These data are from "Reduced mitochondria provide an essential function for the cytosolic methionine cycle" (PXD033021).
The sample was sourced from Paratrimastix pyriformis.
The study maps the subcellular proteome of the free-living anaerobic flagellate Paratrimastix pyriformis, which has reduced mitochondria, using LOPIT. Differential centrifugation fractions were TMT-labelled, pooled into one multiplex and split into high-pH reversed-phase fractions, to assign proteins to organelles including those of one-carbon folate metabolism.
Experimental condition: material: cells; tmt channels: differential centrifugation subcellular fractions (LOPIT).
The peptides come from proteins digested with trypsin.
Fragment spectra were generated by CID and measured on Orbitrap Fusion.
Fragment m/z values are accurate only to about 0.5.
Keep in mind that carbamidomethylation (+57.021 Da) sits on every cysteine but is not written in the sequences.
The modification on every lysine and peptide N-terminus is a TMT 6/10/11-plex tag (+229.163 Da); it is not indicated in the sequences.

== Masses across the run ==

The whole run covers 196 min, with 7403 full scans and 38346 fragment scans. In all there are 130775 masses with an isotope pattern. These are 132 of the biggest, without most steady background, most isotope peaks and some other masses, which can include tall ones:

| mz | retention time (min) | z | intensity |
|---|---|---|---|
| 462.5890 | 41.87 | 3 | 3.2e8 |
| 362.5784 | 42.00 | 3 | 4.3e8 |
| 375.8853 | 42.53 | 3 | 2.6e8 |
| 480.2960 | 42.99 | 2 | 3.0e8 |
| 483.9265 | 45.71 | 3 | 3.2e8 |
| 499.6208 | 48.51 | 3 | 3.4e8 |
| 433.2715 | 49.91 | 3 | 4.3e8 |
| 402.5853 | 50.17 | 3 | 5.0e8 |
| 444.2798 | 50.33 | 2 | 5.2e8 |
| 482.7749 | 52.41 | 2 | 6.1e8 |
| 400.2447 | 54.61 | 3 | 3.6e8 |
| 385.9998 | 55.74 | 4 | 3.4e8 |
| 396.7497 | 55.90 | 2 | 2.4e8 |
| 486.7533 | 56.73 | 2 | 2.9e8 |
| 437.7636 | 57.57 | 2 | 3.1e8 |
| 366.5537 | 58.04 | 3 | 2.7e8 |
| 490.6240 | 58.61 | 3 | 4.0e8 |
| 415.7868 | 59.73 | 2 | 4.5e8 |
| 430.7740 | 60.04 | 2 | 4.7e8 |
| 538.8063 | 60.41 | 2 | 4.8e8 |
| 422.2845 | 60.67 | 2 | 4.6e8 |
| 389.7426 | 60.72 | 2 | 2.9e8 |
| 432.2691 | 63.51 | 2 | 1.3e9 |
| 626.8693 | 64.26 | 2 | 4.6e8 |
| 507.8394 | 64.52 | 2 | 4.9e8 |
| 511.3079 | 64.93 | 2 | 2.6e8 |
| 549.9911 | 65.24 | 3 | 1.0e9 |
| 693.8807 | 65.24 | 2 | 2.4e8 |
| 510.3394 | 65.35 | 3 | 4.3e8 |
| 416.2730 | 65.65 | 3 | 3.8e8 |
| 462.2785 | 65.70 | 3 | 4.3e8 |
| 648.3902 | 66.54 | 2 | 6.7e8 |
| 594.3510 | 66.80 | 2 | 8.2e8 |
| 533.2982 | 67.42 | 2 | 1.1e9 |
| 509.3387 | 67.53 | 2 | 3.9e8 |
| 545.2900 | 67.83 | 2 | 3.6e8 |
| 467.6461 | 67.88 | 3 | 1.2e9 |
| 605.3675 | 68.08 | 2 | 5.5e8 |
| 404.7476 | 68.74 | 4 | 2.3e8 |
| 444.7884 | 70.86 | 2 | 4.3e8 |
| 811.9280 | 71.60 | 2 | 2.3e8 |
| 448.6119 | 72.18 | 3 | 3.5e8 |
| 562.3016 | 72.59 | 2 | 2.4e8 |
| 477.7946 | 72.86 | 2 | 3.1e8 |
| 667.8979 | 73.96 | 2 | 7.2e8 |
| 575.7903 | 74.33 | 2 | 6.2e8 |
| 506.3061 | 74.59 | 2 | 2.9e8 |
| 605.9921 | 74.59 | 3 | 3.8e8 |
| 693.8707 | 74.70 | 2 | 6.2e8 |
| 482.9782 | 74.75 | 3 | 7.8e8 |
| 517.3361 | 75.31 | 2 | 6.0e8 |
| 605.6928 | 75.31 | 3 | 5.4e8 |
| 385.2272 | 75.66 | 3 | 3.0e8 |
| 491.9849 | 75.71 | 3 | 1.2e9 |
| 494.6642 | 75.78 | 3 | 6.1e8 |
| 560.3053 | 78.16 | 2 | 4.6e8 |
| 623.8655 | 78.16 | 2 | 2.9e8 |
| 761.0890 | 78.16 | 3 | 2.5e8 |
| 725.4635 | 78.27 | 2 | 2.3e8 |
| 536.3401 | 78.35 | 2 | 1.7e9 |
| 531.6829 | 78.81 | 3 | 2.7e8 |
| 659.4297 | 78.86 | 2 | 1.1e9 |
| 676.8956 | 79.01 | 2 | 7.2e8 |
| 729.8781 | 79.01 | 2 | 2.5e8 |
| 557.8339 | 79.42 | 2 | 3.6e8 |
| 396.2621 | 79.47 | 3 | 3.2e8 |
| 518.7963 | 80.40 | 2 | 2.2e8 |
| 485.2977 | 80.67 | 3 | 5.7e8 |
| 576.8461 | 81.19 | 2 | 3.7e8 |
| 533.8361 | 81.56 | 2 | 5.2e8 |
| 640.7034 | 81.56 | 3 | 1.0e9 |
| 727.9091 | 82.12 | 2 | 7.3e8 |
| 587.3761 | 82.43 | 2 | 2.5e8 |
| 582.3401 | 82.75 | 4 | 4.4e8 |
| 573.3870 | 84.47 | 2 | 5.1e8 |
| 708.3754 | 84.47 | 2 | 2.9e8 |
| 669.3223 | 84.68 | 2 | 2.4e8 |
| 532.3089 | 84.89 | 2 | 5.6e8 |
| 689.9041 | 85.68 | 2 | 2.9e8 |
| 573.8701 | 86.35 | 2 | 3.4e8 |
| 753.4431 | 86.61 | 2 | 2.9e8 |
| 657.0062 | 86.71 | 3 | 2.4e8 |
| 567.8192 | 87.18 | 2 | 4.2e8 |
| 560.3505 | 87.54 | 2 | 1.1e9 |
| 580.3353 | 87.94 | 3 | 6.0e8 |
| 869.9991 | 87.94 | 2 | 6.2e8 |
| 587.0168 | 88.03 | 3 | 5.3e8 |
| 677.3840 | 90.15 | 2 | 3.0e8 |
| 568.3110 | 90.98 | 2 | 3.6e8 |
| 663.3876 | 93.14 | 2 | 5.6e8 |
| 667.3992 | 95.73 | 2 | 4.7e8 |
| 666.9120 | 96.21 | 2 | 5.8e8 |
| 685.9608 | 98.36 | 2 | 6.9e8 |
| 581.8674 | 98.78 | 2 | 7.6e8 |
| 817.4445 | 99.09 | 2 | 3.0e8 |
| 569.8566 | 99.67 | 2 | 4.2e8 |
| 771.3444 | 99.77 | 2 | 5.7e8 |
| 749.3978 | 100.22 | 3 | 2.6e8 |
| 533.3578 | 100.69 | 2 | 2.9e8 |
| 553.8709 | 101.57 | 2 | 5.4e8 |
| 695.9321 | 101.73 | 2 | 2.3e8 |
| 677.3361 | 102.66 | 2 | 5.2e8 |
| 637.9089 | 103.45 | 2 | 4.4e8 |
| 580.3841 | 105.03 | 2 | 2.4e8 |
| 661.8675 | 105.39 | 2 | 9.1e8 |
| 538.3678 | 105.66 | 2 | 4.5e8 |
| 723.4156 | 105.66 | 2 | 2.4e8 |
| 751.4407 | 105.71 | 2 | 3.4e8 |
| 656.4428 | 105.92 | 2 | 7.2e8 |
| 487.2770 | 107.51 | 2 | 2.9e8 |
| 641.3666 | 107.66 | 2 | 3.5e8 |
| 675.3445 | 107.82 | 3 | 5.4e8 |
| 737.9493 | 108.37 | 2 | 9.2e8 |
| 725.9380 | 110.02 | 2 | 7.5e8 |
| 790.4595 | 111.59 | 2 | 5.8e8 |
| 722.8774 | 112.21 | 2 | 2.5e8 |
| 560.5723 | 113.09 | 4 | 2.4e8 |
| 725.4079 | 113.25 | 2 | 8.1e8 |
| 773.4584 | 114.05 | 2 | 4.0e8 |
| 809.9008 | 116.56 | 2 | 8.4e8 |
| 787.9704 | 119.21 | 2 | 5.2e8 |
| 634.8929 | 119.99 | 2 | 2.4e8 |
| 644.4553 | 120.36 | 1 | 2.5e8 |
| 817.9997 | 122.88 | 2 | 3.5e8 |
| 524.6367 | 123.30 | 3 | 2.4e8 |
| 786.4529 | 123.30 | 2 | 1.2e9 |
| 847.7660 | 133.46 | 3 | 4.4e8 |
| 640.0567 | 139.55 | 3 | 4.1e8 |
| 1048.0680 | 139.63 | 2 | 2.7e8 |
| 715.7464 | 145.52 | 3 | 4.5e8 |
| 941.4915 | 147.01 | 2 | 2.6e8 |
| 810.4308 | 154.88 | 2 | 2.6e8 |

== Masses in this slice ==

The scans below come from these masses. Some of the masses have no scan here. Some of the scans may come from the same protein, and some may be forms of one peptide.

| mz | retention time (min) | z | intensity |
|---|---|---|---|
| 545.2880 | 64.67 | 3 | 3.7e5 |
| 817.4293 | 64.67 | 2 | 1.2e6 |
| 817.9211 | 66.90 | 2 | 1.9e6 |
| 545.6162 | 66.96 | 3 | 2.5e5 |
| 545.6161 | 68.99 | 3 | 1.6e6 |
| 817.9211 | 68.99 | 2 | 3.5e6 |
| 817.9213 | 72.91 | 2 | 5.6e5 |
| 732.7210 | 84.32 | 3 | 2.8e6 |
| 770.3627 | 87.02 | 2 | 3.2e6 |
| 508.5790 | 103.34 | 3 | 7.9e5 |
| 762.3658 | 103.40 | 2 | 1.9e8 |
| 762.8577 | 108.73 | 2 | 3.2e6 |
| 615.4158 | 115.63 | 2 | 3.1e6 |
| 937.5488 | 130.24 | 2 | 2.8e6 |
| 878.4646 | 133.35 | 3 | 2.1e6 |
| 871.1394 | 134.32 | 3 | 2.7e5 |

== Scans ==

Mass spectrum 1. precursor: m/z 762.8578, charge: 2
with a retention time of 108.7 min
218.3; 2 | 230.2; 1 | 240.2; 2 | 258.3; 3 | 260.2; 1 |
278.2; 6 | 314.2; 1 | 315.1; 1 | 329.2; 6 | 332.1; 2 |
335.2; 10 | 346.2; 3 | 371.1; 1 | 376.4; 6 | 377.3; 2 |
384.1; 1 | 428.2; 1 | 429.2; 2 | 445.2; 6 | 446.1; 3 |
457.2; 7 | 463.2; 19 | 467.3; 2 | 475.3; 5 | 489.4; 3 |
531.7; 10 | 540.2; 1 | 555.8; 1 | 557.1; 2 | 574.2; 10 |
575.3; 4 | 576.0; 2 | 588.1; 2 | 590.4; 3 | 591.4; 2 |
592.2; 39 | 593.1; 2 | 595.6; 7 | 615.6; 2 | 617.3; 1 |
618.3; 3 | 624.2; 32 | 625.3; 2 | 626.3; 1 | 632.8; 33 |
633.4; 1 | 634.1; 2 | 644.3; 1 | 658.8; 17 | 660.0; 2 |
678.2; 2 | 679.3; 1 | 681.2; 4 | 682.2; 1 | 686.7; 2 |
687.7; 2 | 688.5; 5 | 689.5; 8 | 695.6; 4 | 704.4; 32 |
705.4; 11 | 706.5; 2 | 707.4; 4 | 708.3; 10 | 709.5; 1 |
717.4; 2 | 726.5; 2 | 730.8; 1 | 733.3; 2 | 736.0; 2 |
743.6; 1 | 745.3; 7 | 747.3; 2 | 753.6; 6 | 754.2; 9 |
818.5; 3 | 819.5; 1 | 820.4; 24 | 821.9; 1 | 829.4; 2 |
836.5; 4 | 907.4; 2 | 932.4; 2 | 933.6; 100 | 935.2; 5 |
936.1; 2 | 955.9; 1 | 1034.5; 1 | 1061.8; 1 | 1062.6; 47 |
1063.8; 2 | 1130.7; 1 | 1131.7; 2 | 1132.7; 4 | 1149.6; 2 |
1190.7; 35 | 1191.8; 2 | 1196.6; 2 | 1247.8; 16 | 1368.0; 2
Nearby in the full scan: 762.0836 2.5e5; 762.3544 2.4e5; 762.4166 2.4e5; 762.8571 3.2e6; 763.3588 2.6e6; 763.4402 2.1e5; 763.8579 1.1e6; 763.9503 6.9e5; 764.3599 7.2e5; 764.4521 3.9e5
Peak assignments: y_2 = 278.2, y_3 = 335.2, y_4 = 463.2, y_5 = 592.2, y_6 = 705.4, y_7 = 836.5, y_8 = 907.4, y_10 = 1196.6, b_1 = 329.2, b_2 = 489.4, b_3 = 618.3, b_4 = 689.5, b_5 = 820.4, b_6 = 933.6, b_7 = 1062.6, b_8 = 1190.7, b_9 = 1247.8, y_4-H2O = 445.2, y_5-H2O = 574.2, y_7-H2O = 818.5, a_3 = 590.4, precursor-H2O^2 = 754.2, y_5 iso1 = 593.1, y_6 iso1 = 706.5, b_8 iso1 = 1191.8
Likeliest peptide: VCQ[Deamidated]AMIEQGCV
Posterior probability: 0.99
Protein: a variant or close relative of Glutamate dehydrogenase (PAPYR_6291, A0ABQ8UHX7)

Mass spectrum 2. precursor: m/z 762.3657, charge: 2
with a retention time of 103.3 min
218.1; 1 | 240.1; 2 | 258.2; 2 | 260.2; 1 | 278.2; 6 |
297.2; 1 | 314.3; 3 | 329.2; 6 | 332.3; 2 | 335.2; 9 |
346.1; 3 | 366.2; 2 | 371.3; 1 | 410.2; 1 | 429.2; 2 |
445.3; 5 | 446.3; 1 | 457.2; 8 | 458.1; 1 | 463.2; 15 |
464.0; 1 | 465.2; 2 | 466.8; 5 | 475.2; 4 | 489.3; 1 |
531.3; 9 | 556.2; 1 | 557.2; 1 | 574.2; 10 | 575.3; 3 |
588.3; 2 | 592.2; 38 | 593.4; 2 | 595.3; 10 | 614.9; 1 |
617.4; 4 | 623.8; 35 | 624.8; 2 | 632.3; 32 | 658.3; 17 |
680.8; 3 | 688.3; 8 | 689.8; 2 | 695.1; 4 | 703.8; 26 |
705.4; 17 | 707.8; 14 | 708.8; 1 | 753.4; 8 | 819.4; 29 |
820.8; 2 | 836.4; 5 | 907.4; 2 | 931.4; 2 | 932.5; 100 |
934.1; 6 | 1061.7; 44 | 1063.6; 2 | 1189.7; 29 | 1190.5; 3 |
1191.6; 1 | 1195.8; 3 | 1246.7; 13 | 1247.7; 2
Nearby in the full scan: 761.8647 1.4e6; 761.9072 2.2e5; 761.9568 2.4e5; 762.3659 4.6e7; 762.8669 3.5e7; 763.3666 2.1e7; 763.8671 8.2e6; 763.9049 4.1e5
Against scan 1, this peptide measures about 0.98 Da lighter. Recurring here: that scan's b_1, y_2, y_3, y_4, y_5, y_6, y_7 and y_8.
Peak assignments: y_2 = 278.2, y_3 = 335.2, y_4 = 463.2, y_5 = 592.2, y_6 = 705.4, y_7 = 836.4, y_8 = 907.4, b_1 = 329.2, b_3 = 617.4, b_5 = 819.4, b_6 = 932.5, b_7 = 1061.7, b_8 = 1189.7, b_9 = 1246.7, y_4-H2O = 445.3, y_5-H2O = 574.2, precursor-H2O^2 = 753.4, y_5 iso1 = 593.4, b_8 iso1 = 1190.5, b_9 iso1 = 1247.7
Likeliest peptide: VCQAMIEQGCV
Posterior probability: 0.99
Protein: a variant or close relative of Glutamate dehydrogenase (PAPYR_6291, A0ABQ8UHX7)

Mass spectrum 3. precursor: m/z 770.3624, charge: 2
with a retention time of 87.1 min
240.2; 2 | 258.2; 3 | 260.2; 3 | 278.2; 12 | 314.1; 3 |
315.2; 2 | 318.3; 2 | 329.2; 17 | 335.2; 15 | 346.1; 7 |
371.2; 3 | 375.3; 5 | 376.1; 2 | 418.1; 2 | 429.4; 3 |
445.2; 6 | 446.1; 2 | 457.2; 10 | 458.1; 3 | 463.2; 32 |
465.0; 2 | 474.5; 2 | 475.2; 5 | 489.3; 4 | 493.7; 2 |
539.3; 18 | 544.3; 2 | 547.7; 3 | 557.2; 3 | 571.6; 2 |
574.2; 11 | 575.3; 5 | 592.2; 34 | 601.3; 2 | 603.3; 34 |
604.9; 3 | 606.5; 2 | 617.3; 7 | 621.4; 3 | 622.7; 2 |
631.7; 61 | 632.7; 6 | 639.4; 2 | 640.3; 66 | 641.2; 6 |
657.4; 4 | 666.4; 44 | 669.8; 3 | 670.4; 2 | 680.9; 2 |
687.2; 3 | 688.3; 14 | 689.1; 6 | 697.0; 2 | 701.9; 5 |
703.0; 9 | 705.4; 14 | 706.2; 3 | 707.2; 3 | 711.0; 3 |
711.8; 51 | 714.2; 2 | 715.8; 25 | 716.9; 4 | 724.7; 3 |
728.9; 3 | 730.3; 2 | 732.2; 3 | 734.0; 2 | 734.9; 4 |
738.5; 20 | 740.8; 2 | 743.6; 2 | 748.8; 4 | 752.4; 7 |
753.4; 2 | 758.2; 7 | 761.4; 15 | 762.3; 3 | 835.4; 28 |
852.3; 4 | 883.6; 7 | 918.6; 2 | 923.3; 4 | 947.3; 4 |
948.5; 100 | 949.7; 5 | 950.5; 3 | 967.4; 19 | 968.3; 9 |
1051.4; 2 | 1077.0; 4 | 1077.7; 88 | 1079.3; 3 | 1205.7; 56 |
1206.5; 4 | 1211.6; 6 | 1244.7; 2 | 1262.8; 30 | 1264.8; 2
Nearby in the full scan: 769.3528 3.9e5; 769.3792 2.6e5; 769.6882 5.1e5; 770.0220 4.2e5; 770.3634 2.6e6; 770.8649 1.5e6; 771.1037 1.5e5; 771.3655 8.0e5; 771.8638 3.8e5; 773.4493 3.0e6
Against scan 2, this peptide measures about 15.99 Da heavier. Recurring here: that scan's b_1, b_3, y_2, y_3, y_4, y_5 and y_6. Shifted by that mass: scan 2's b_5 to 835.4, b_6 to 948.5, b_7 to 1077.7, b_8 to 1205.7, b_9 to 1262.8.
Peak assignments: y_2 = 278.2, y_3 = 335.2, y_4 = 463.2, y_5 = 592.2, y_6 = 705.4, y_7 = 852.3, y_8 = 923.3, y_10 = 1211.6, b_1 = 329.2, b_2 = 489.3, b_3 = 617.3, b_4 = 688.3, b_5 = 835.4, b_6 = 948.5, b_7 = 1077.7, b_8 = 1205.7, b_9 = 1262.8, y_2-H2O = 260.2, y_4-H2O = 445.2, y_5-H2O = 574.2, b_4-H2O = 670.4, b_9-H2O = 1244.7, precursor-H2O^2 = 761.4, y_6 iso1 = 706.2, b_6 iso1 = 949.7
Likeliest peptide: VCQAM[Oxidation]IEQGCV
Posterior probability: 0.99
Protein: a variant or close relative of Glutamate dehydrogenase (PAPYR_6291, A0ABQ8UHX7)

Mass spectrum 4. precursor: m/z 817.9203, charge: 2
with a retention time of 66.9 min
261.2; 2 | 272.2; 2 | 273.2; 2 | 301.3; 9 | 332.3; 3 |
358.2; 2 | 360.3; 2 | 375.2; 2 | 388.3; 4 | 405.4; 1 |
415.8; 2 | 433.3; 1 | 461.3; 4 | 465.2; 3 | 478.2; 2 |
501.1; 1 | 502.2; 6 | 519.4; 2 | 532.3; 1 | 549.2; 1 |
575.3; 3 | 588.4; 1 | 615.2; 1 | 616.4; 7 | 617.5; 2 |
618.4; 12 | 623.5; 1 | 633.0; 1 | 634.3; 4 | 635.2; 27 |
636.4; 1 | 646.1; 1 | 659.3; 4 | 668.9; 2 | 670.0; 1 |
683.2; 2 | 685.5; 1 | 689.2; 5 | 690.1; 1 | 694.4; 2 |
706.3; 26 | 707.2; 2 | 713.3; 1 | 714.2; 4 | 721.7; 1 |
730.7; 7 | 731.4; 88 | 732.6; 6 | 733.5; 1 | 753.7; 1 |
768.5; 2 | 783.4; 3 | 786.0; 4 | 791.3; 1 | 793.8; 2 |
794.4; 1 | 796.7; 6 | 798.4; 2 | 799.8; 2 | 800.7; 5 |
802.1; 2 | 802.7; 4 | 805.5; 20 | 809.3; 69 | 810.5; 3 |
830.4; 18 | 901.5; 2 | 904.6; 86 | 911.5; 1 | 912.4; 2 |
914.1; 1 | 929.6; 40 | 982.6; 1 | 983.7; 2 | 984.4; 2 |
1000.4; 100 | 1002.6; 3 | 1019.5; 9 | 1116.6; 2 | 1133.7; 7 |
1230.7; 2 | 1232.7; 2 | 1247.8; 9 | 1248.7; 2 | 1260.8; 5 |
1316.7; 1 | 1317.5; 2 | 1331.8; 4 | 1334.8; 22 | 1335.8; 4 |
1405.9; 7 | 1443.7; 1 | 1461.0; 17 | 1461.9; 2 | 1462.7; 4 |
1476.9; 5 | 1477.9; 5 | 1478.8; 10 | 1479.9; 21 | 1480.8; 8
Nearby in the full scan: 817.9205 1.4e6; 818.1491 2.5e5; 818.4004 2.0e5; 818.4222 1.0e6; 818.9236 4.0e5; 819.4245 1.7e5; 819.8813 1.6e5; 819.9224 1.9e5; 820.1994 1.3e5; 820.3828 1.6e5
Peak assignments: y_3 = 375.2, y_5 = 635.2, y_6 = 706.3, y_7 = 805.5, y_8 = 904.6, y_9 = 1019.5, y_10 = 1133.7, y_11 = 1247.8, y_12 = 1334.8, b_1 = 301.3, b_2 = 388.3, b_3 = 502.2, b_4 = 616.4, b_5 = 731.4, b_6 = 830.4, b_7 = 929.6, b_8 = 1000.4, b_10 = 1260.8, b_11 = 1331.8, b_12 = 1461.0, y_3-NH3 = 358.2, y_5-NH3 = 618.4, y_9-NH3 = 1002.6, y_12-NH3 = 1317.5, b_8-NH3 = 983.7, a_2 = 360.3, precursor-H2O^2 = 809.3, y_6 iso1 = 707.2, b_5 iso1 = 732.6, y_11 iso1 = 1248.7, y_12 iso1 = 1335.8, b_12 iso1 = 1461.9
Likeliest peptide: ASNNDVVAPYAQ[Deamidated]R
Posterior probability: 0.99
Protein: a variant or close relative of Glutamate dehydrogenase (PAPYR_6291, A0ABQ8UHX7)

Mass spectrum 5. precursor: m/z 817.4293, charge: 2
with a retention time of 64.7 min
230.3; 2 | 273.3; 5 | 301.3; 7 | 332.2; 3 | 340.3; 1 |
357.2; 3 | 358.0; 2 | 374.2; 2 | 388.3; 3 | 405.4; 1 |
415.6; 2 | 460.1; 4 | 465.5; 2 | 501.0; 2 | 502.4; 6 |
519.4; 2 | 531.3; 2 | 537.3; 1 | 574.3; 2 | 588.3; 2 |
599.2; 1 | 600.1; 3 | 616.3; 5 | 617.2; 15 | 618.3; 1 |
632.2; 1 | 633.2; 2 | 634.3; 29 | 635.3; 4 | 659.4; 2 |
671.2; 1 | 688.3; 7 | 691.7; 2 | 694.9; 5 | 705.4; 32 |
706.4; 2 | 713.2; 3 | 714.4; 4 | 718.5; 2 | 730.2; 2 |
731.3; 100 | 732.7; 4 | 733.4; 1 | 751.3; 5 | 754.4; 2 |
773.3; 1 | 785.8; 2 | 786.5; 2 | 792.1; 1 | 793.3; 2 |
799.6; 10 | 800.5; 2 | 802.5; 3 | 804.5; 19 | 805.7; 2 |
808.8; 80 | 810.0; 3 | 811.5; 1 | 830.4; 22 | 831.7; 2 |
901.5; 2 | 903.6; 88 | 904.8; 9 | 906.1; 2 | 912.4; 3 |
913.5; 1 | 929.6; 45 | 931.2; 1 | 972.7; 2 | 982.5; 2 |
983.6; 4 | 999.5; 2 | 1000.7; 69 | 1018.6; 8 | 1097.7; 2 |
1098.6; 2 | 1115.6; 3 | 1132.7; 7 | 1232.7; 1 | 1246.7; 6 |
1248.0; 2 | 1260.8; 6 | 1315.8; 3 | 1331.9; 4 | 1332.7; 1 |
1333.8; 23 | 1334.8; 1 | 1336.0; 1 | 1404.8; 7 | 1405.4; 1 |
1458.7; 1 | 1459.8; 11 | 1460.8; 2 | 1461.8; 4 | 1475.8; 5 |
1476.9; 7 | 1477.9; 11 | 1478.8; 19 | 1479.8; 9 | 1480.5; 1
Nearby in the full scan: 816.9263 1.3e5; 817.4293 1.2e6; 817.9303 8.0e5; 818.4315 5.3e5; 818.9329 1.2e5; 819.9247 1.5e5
Compared with scan 4, this peptide measures about 0.98 Da lighter. Shared peaks include scan 4's b_2, b_3, b_5, b_6, b_7, b_8, b_10 and b_11.
Peak assignments: y_5 = 634.3, y_6 = 705.4, y_7 = 804.5, y_8 = 903.6, y_9 = 1018.6, y_10 = 1132.7, y_11 = 1246.7, y_12 = 1333.8, b_1 = 301.3, b_2 = 388.3, b_3 = 502.4, b_5 = 731.3, b_6 = 830.4, b_7 = 929.6, b_8 = 1000.7, b_10 = 1260.8, b_11 = 1331.9, b_12 = 1459.8, y_3-NH3 = 357.2, y_10-NH3 = 1115.6, y_12-H2O = 1315.8, b_5-NH3 = 714.4, b_8-NH3 = 983.6, a_1 = 273.3, a_6 = 802.5, precursor-H2O^2 = 808.8, y_5 iso1 = 635.3, y_6 iso1 = 706.4, b_11 iso1 = 1332.7, y_12 iso1 = 1334.8, b_12 iso1 = 1460.8
Likeliest peptide: ASNNDVVAPYAQR
Posterior probability: 0.99
Protein: a variant or close relative of Glutamate dehydrogenase (PAPYR_6291, A0ABQ8UHX7)

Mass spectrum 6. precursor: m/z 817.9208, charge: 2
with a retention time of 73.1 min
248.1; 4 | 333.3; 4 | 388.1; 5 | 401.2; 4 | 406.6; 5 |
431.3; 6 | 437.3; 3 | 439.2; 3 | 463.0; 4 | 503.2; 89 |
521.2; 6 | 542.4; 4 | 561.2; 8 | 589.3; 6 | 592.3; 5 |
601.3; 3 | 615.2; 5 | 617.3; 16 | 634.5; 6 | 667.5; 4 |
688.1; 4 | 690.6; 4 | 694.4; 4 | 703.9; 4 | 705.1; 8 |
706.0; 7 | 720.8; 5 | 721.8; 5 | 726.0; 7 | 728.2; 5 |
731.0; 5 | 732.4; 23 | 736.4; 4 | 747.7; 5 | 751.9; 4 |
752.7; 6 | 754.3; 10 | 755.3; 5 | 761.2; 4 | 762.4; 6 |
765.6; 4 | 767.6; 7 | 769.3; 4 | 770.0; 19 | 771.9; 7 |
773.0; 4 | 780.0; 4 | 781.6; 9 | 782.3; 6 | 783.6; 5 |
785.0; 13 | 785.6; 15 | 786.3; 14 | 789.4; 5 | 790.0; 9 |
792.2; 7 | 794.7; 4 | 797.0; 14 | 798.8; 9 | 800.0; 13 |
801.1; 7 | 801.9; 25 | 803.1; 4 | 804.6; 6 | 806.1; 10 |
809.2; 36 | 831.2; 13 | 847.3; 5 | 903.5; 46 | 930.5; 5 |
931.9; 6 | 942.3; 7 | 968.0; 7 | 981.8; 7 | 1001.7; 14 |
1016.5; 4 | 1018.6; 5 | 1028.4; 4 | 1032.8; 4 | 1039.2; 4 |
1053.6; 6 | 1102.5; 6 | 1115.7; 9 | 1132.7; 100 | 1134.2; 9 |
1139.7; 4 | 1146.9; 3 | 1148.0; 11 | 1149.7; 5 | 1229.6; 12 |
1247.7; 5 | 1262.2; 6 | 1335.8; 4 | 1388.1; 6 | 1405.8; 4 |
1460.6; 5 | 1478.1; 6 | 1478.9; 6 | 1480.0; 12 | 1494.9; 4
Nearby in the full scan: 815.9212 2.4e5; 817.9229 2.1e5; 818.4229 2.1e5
Against scan 5, this peptide measures about 0.98 Da heavier. Shared peaks include scan 5's y_5, y_7, y_8, y_9 and y_10.
Peak assignments: y_5 = 634.5, y_7 = 804.6, y_8 = 903.5, y_9 = 1018.6, y_10 = 1132.7, y_11 = 1247.7, b_3 = 503.2, b_4 = 617.3, b_5 = 732.4, b_6 = 831.2, b_7 = 930.5, b_8 = 1001.7, b_12 = 1460.6, y_10-NH3 = 1115.7, y_11-H2O = 1229.6, a_4 = 589.3, precursor-H2O^2 = 809.2
Likeliest peptide: ASN[Deamidated]NDVVAPYAQR
Posterior probability: 0.98
Protein: a variant or close relative of Glutamate dehydrogenase (PAPYR_6291, A0ABQ8UHX7)

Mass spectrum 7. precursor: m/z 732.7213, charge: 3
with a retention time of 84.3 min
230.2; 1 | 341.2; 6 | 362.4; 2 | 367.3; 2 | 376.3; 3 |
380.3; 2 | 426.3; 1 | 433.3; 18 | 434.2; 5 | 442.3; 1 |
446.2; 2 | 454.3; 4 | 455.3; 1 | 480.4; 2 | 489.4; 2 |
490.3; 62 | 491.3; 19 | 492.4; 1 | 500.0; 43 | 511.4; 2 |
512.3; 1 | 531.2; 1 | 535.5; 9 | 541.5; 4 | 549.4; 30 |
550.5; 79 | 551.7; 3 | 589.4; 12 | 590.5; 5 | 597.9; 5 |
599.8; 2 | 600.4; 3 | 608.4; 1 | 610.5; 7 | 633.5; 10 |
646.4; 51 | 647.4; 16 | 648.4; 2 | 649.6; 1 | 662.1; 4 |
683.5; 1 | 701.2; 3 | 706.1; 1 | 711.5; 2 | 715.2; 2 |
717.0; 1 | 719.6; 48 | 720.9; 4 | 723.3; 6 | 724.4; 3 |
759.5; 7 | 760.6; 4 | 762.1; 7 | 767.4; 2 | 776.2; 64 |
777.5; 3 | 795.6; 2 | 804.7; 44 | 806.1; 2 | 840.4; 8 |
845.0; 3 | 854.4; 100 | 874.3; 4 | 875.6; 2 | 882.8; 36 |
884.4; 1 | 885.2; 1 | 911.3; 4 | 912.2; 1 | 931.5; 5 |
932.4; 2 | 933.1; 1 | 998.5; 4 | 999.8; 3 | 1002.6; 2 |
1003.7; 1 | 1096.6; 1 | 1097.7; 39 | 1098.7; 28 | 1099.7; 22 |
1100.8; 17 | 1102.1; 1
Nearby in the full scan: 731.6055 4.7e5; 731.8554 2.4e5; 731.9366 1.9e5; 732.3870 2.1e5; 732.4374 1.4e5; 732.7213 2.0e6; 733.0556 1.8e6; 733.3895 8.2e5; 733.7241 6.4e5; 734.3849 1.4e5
Peak assignments: y_1 = 376.3, y_2 = 433.3, y_3 = 490.3, y_4 = 589.4, y_5 = 646.4, y_6 = 759.5, y_8 = 931.5, y_10^2 = 550.5, y_11^2 = 599.8, b_2 = 480.4, b_5 = 723.3, b_7 = 998.5, b_7^2 = 500.0, b_8 = 1097.7, b_8^2 = 549.4, b_9^2 = 597.9, b_10^2 = 633.5, b_11^2 = 662.1, b_12^2 = 719.6, b_13^2 = 776.2, b_14^2 = 804.7, b_15^2 = 854.4, b_16^2 = 882.8, y_2 iso1 = 434.2, y_3 iso1 = 491.3, y_5 iso1 = 647.4, b_5 iso1 = 724.4, y_6 iso1 = 760.6, y_8 iso1 = 932.4, b_8 iso1 = 1098.7
Likeliest peptide: HIGADCDVPAGDIGVGGK
Posterior probability: 0.99
Protein: a variant or close relative of Glutamate dehydrogenase (PAPYR_6291, A0ABQ8UHX7)

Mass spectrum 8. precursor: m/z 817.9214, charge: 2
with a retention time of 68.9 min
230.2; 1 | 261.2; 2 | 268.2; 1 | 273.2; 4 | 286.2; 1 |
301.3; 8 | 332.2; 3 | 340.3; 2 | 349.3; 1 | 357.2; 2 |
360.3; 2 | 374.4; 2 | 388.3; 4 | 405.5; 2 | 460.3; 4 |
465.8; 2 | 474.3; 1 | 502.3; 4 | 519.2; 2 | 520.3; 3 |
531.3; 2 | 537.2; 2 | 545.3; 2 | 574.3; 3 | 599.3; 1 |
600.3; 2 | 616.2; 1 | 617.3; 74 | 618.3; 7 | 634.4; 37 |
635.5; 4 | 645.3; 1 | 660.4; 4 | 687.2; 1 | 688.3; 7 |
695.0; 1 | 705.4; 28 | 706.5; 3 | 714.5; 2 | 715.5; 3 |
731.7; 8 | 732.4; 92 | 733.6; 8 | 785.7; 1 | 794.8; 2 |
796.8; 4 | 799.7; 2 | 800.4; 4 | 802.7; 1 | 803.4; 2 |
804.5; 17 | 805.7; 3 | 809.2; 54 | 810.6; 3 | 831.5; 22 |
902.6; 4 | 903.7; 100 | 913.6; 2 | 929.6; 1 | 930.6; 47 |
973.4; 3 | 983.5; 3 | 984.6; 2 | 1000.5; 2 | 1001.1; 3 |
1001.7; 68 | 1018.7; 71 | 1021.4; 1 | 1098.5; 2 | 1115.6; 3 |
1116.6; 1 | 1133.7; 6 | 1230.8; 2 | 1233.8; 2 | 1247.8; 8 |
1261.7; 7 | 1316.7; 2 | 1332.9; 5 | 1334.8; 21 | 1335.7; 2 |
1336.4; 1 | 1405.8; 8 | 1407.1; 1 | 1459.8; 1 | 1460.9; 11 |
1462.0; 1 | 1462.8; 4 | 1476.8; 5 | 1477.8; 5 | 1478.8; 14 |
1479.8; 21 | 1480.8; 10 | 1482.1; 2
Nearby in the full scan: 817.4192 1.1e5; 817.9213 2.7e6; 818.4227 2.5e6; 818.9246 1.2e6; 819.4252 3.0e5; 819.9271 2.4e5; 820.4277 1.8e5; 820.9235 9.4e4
Same precursor as scan 6, but 4 min earlier. A modification may sit on another residue here, which would move the fragments between the two sites. Recurring here: scan 6's b_7, b_8, b_12, y_5, y_7, y_8, y_9 and y_11.
Peak assignments: y_3 = 374.4, y_4 = 537.2, y_5 = 634.4, y_6 = 705.4, y_7 = 804.5, y_8 = 903.7, y_9 = 1018.7, y_10 = 1133.7, y_11 = 1247.8, y_12 = 1334.8, b_1 = 301.3, b_2 = 388.3, b_3 = 502.3, b_4 = 617.3, b_5 = 732.4, b_6 = 831.5, b_7 = 930.6, b_8 = 1001.7, b_10 = 1261.7, b_11 = 1332.9, b_12 = 1460.9, y_4-NH3 = 520.3, y_10-H2O = 1115.6, y_11-NH3 = 1230.8, y_12-H2O = 1316.7, b_4-NH3 = 600.3, b_5-H2O = 714.5, b_5-NH3 = 715.5, b_8-H2O = 983.5, a_1 = 273.2, a_7 = 902.6, precursor-H2O^2 = 809.2, b_4 iso1 = 618.3, y_5 iso1 = 635.5, y_6 iso1 = 706.5, y_12 iso1 = 1335.7, b_12 iso1 = 1462.0
Likeliest peptide: ASNN[Deamidated]DVVAPYAQR
Posterior probability: 0.99
Protein: a variant or close relative of Glutamate dehydrogenase (PAPYR_6291, A0ABQ8UHX7)

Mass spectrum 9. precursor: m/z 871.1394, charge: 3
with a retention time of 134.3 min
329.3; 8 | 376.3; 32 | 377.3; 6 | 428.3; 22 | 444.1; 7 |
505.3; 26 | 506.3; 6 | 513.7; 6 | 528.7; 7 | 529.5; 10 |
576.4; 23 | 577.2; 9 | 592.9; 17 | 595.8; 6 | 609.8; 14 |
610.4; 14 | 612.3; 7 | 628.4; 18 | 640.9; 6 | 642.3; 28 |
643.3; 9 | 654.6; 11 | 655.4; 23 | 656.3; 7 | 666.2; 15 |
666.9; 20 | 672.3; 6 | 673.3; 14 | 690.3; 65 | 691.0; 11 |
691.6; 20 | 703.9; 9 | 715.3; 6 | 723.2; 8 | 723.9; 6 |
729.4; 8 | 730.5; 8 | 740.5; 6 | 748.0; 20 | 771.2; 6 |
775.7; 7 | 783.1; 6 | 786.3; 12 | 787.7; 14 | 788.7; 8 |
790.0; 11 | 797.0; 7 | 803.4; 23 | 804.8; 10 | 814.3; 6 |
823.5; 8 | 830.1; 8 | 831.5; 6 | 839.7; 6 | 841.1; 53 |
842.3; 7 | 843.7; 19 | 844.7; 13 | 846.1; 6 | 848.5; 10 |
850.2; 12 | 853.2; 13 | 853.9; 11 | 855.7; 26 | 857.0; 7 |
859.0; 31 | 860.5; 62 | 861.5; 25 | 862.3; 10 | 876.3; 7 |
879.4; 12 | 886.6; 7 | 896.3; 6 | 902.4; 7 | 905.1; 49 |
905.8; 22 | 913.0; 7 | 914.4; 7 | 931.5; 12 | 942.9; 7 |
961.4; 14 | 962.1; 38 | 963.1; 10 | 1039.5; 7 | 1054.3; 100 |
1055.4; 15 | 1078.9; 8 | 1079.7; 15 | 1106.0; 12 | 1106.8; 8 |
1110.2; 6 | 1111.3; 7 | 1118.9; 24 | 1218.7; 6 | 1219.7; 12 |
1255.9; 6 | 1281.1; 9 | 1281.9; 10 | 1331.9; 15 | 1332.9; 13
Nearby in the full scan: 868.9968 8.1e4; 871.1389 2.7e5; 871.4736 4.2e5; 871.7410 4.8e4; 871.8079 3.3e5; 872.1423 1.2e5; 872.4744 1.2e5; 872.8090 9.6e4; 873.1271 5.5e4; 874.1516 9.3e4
Peak assignments: y_1 = 376.3, y_2 = 505.3, y_3 = 576.4, y_4 = 690.3, y_5 = 803.4, y_6 = 860.5, y_7 = 931.5, y_10^2 = 640.9, b_2 = 428.3, b_4 = 642.3, b_5 = 729.4, b_10 = 1218.7, b_10^2 = 609.8, b_11^2 = 666.2, b_12^2 = 748.0, b_14^2 = 841.1, b_15^2 = 876.3, b_16^2 = 905.1, b_17^2 = 961.4, b_19^2 = 1054.3, b_20^2 = 1118.9, y_4-H2O = 672.3, y_4-NH3 = 673.3, y_1 iso1 = 377.3, y_2 iso1 = 506.3, y_3 iso1 = 577.2, b_4 iso1 = 643.3, y_6 iso1 = 861.5
Likeliest peptide: VVTISGPDGYIYDAAGLNAEK
Posterior probability: 0.99
Protein: a variant or close relative of Glutamate dehydrogenase (PAPYR_6291, A0ABQ8UHX7)

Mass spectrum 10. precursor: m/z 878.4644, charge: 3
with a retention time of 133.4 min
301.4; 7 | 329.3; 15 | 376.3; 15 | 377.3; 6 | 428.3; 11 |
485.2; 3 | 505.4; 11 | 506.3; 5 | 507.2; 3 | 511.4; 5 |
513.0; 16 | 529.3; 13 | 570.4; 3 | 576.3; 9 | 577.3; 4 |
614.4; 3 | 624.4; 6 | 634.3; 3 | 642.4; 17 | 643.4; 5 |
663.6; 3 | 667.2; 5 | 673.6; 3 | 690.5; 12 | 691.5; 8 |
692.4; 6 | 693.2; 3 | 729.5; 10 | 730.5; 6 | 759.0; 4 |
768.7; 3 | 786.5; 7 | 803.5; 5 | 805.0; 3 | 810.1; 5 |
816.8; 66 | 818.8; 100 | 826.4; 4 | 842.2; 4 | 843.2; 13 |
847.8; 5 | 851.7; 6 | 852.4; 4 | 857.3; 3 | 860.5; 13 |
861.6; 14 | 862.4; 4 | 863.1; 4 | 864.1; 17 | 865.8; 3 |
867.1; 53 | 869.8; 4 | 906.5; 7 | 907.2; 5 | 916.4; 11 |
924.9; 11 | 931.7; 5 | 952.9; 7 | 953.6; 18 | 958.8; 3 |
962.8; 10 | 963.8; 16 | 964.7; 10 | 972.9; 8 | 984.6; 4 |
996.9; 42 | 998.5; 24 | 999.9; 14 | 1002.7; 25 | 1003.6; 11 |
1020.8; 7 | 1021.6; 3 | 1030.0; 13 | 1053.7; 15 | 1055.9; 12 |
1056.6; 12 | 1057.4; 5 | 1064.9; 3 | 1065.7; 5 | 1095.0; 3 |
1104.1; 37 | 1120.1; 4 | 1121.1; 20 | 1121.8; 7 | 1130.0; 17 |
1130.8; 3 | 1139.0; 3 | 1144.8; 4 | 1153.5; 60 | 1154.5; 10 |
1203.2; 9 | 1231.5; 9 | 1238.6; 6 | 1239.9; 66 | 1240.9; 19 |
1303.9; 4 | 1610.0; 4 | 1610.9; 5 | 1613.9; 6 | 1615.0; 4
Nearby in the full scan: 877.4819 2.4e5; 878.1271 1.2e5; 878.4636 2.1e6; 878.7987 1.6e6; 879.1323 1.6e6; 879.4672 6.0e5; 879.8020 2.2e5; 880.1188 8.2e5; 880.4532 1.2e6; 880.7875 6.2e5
Against scan 9, this peptide measures about 21.97 Da heavier. Recurring here: scan 9's b_5, y_1, y_2, y_3, y_4, y_5, y_6 and y_7. Moved by the same mass, divided by the ion's charge: scan 9's b_16^2 to 916.4, b_20^2 to 1130.0.
Peak assignments: y_1 = 376.3, y_2 = 505.4, y_3 = 576.3, y_4 = 690.5, y_5 = 803.5, y_6 = 860.5, y_7 = 931.7, y_8 = 1002.7, y_13^2 = 818.8, y_15^2 = 924.9, y_16^2 = 952.9, y_17^2 = 996.9, y_20^2 = 1153.5, b_1 = 329.3, b_2 = 428.3, b_3 = 529.3, b_4 = 642.4, b_5 = 729.5, b_8 = 998.5, b_13^2 = 816.8, b_16^2 = 916.4, b_18^2 = 1030.0, b_20^2 = 1130.0, y_8-H2O = 984.6, y_14-H2O^2 = 867.1, b_3-H2O = 511.4, b_4-H2O = 624.4, b_14-H2O^2 = 843.2, b_9 or b_19-H2O^2 = 1055.9, y_1 iso1 = 377.3, y_3 iso1 = 577.3, b_4 iso1 = 643.4, b_5 iso1 = 730.5, y_8 iso1 = 1003.6
Likeliest peptide: VVTISGPDGYIYDAAGLNAEK, carrying a sodium ion in place of a proton (+21.982 Da) at an undetermined site
Posterior probability: 0.90
Protein: a variant or close relative of Glutamate dehydrogenase (PAPYR_6291, A0ABQ8UHX7)

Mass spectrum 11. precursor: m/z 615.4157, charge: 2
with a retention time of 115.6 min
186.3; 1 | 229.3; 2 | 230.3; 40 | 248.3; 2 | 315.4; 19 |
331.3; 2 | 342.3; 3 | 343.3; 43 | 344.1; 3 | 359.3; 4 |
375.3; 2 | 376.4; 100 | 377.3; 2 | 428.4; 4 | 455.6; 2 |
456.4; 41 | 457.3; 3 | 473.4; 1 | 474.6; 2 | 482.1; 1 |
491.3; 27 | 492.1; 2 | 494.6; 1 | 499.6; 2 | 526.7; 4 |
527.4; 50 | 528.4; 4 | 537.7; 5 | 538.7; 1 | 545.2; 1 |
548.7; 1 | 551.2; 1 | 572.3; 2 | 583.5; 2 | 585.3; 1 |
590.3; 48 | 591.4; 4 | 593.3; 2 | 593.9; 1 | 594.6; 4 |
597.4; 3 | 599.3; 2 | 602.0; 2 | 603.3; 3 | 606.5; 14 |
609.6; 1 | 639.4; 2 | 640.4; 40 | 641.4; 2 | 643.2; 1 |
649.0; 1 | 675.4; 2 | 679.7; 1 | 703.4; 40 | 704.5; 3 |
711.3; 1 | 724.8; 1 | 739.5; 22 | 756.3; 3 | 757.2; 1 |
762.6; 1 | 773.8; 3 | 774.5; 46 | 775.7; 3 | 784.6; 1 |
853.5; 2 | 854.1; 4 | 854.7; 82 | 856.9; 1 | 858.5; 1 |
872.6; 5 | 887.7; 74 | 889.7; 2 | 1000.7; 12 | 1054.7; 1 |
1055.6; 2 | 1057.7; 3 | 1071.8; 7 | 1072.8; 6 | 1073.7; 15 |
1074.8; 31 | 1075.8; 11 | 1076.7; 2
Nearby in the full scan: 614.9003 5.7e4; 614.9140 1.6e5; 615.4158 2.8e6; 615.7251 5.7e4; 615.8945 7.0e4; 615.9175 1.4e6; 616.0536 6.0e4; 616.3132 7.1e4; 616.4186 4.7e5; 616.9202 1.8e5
Peak assignments: y_1 = 376.4, y_2 = 491.3, y_3 = 590.3, y_4 = 703.4, y_5 = 774.5, y_6 = 887.7, b_1 = 343.3, b_2 = 456.4, b_3 = 527.4, b_4 = 640.4, b_5 = 739.5, b_6 = 854.7, y_1-NH3 = 359.3, a_1 = 315.4, a_2 = 428.4, precursor-H2O^2 = 606.5, y_1 iso1 = 377.3, b_2 iso1 = 457.3, b_3 iso1 = 528.4, y_3 iso1 = 591.4, b_4 iso1 = 641.4, y_4 iso1 = 704.5, y_5 iso1 = 775.7
Likeliest peptide: ILAIVDK
Posterior probability: 0.85
Runners-up: LLALVDK - 0.15
These differ only by I and L, which have the same mass.
Protein: a variant or close relative of Glutamate dehydrogenase (PAPYR_6291, A0ABQ8UHX7)

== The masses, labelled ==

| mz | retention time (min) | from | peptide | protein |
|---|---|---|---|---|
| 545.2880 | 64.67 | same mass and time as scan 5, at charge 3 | ASNNDVVAPYAQR | a variant or close relative of Glutamate dehydrogenase (A0ABQ8UHX7) |
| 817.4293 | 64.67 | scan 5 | ASNNDVVAPYAQR | a variant or close relative of Glutamate dehydrogenase (A0ABQ8UHX7) |
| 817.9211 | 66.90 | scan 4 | ASNNDVVAPYAQ[Deamidated]R | a variant or close relative of Glutamate dehydrogenase (A0ABQ8UHX7) |
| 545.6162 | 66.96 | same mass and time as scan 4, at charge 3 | ASNNDVVAPYAQ[Deamidated]R | a variant or close relative of Glutamate dehydrogenase (A0ABQ8UHX7) |
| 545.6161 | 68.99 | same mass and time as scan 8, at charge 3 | ASNN[Deamidated]DVVAPYAQR | a variant or close relative of Glutamate dehydrogenase (A0ABQ8UHX7) |
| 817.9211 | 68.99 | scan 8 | ASNN[Deamidated]DVVAPYAQR | a variant or close relative of Glutamate dehydrogenase (A0ABQ8UHX7) |
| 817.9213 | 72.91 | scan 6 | ASN[Deamidated]NDVVAPYAQR | a variant or close relative of Glutamate dehydrogenase (A0ABQ8UHX7) |
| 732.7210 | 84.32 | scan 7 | HIGADCDVPAGDIGVGGK | a variant or close relative of Glutamate dehydrogenase (A0ABQ8UHX7) |
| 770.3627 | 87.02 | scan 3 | VCQAM[Oxidation]IEQGCV | a variant or close relative of Glutamate dehydrogenase (A0ABQ8UHX7) |
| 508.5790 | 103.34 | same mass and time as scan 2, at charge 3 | VCQAMIEQGCV | a variant or close relative of Glutamate dehydrogenase (A0ABQ8UHX7) |
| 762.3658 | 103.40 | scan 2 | VCQAMIEQGCV | a variant or close relative of Glutamate dehydrogenase (A0ABQ8UHX7) |
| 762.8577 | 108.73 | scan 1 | VCQ[Deamidated]AMIEQGCV | a variant or close relative of Glutamate dehydrogenase (A0ABQ8UHX7) |
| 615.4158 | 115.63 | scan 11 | ILAIVDK | a variant or close relative of Glutamate dehydrogenase (A0ABQ8UHX7) |
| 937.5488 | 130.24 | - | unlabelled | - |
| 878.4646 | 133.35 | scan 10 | VVTISGPDGYIYDAAGLNAEK and a sodium ion in place of a proton (+21.982 Da), position not fixed by the fragments | a variant or close relative of Glutamate dehydrogenase (A0ABQ8UHX7) |
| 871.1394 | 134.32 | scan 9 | VVTISGPDGYIYDAAGLNAEK | a variant or close relative of Glutamate dehydrogenase (A0ABQ8UHX7) |

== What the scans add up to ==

- Scans 1, 2, 3, 4, 5, 6, 7, 8, 9, 10 and 11: 5 peptides of Glutamate dehydrogenase (PAPYR_6291, A0ABQ8UHX7) or of its close relatives.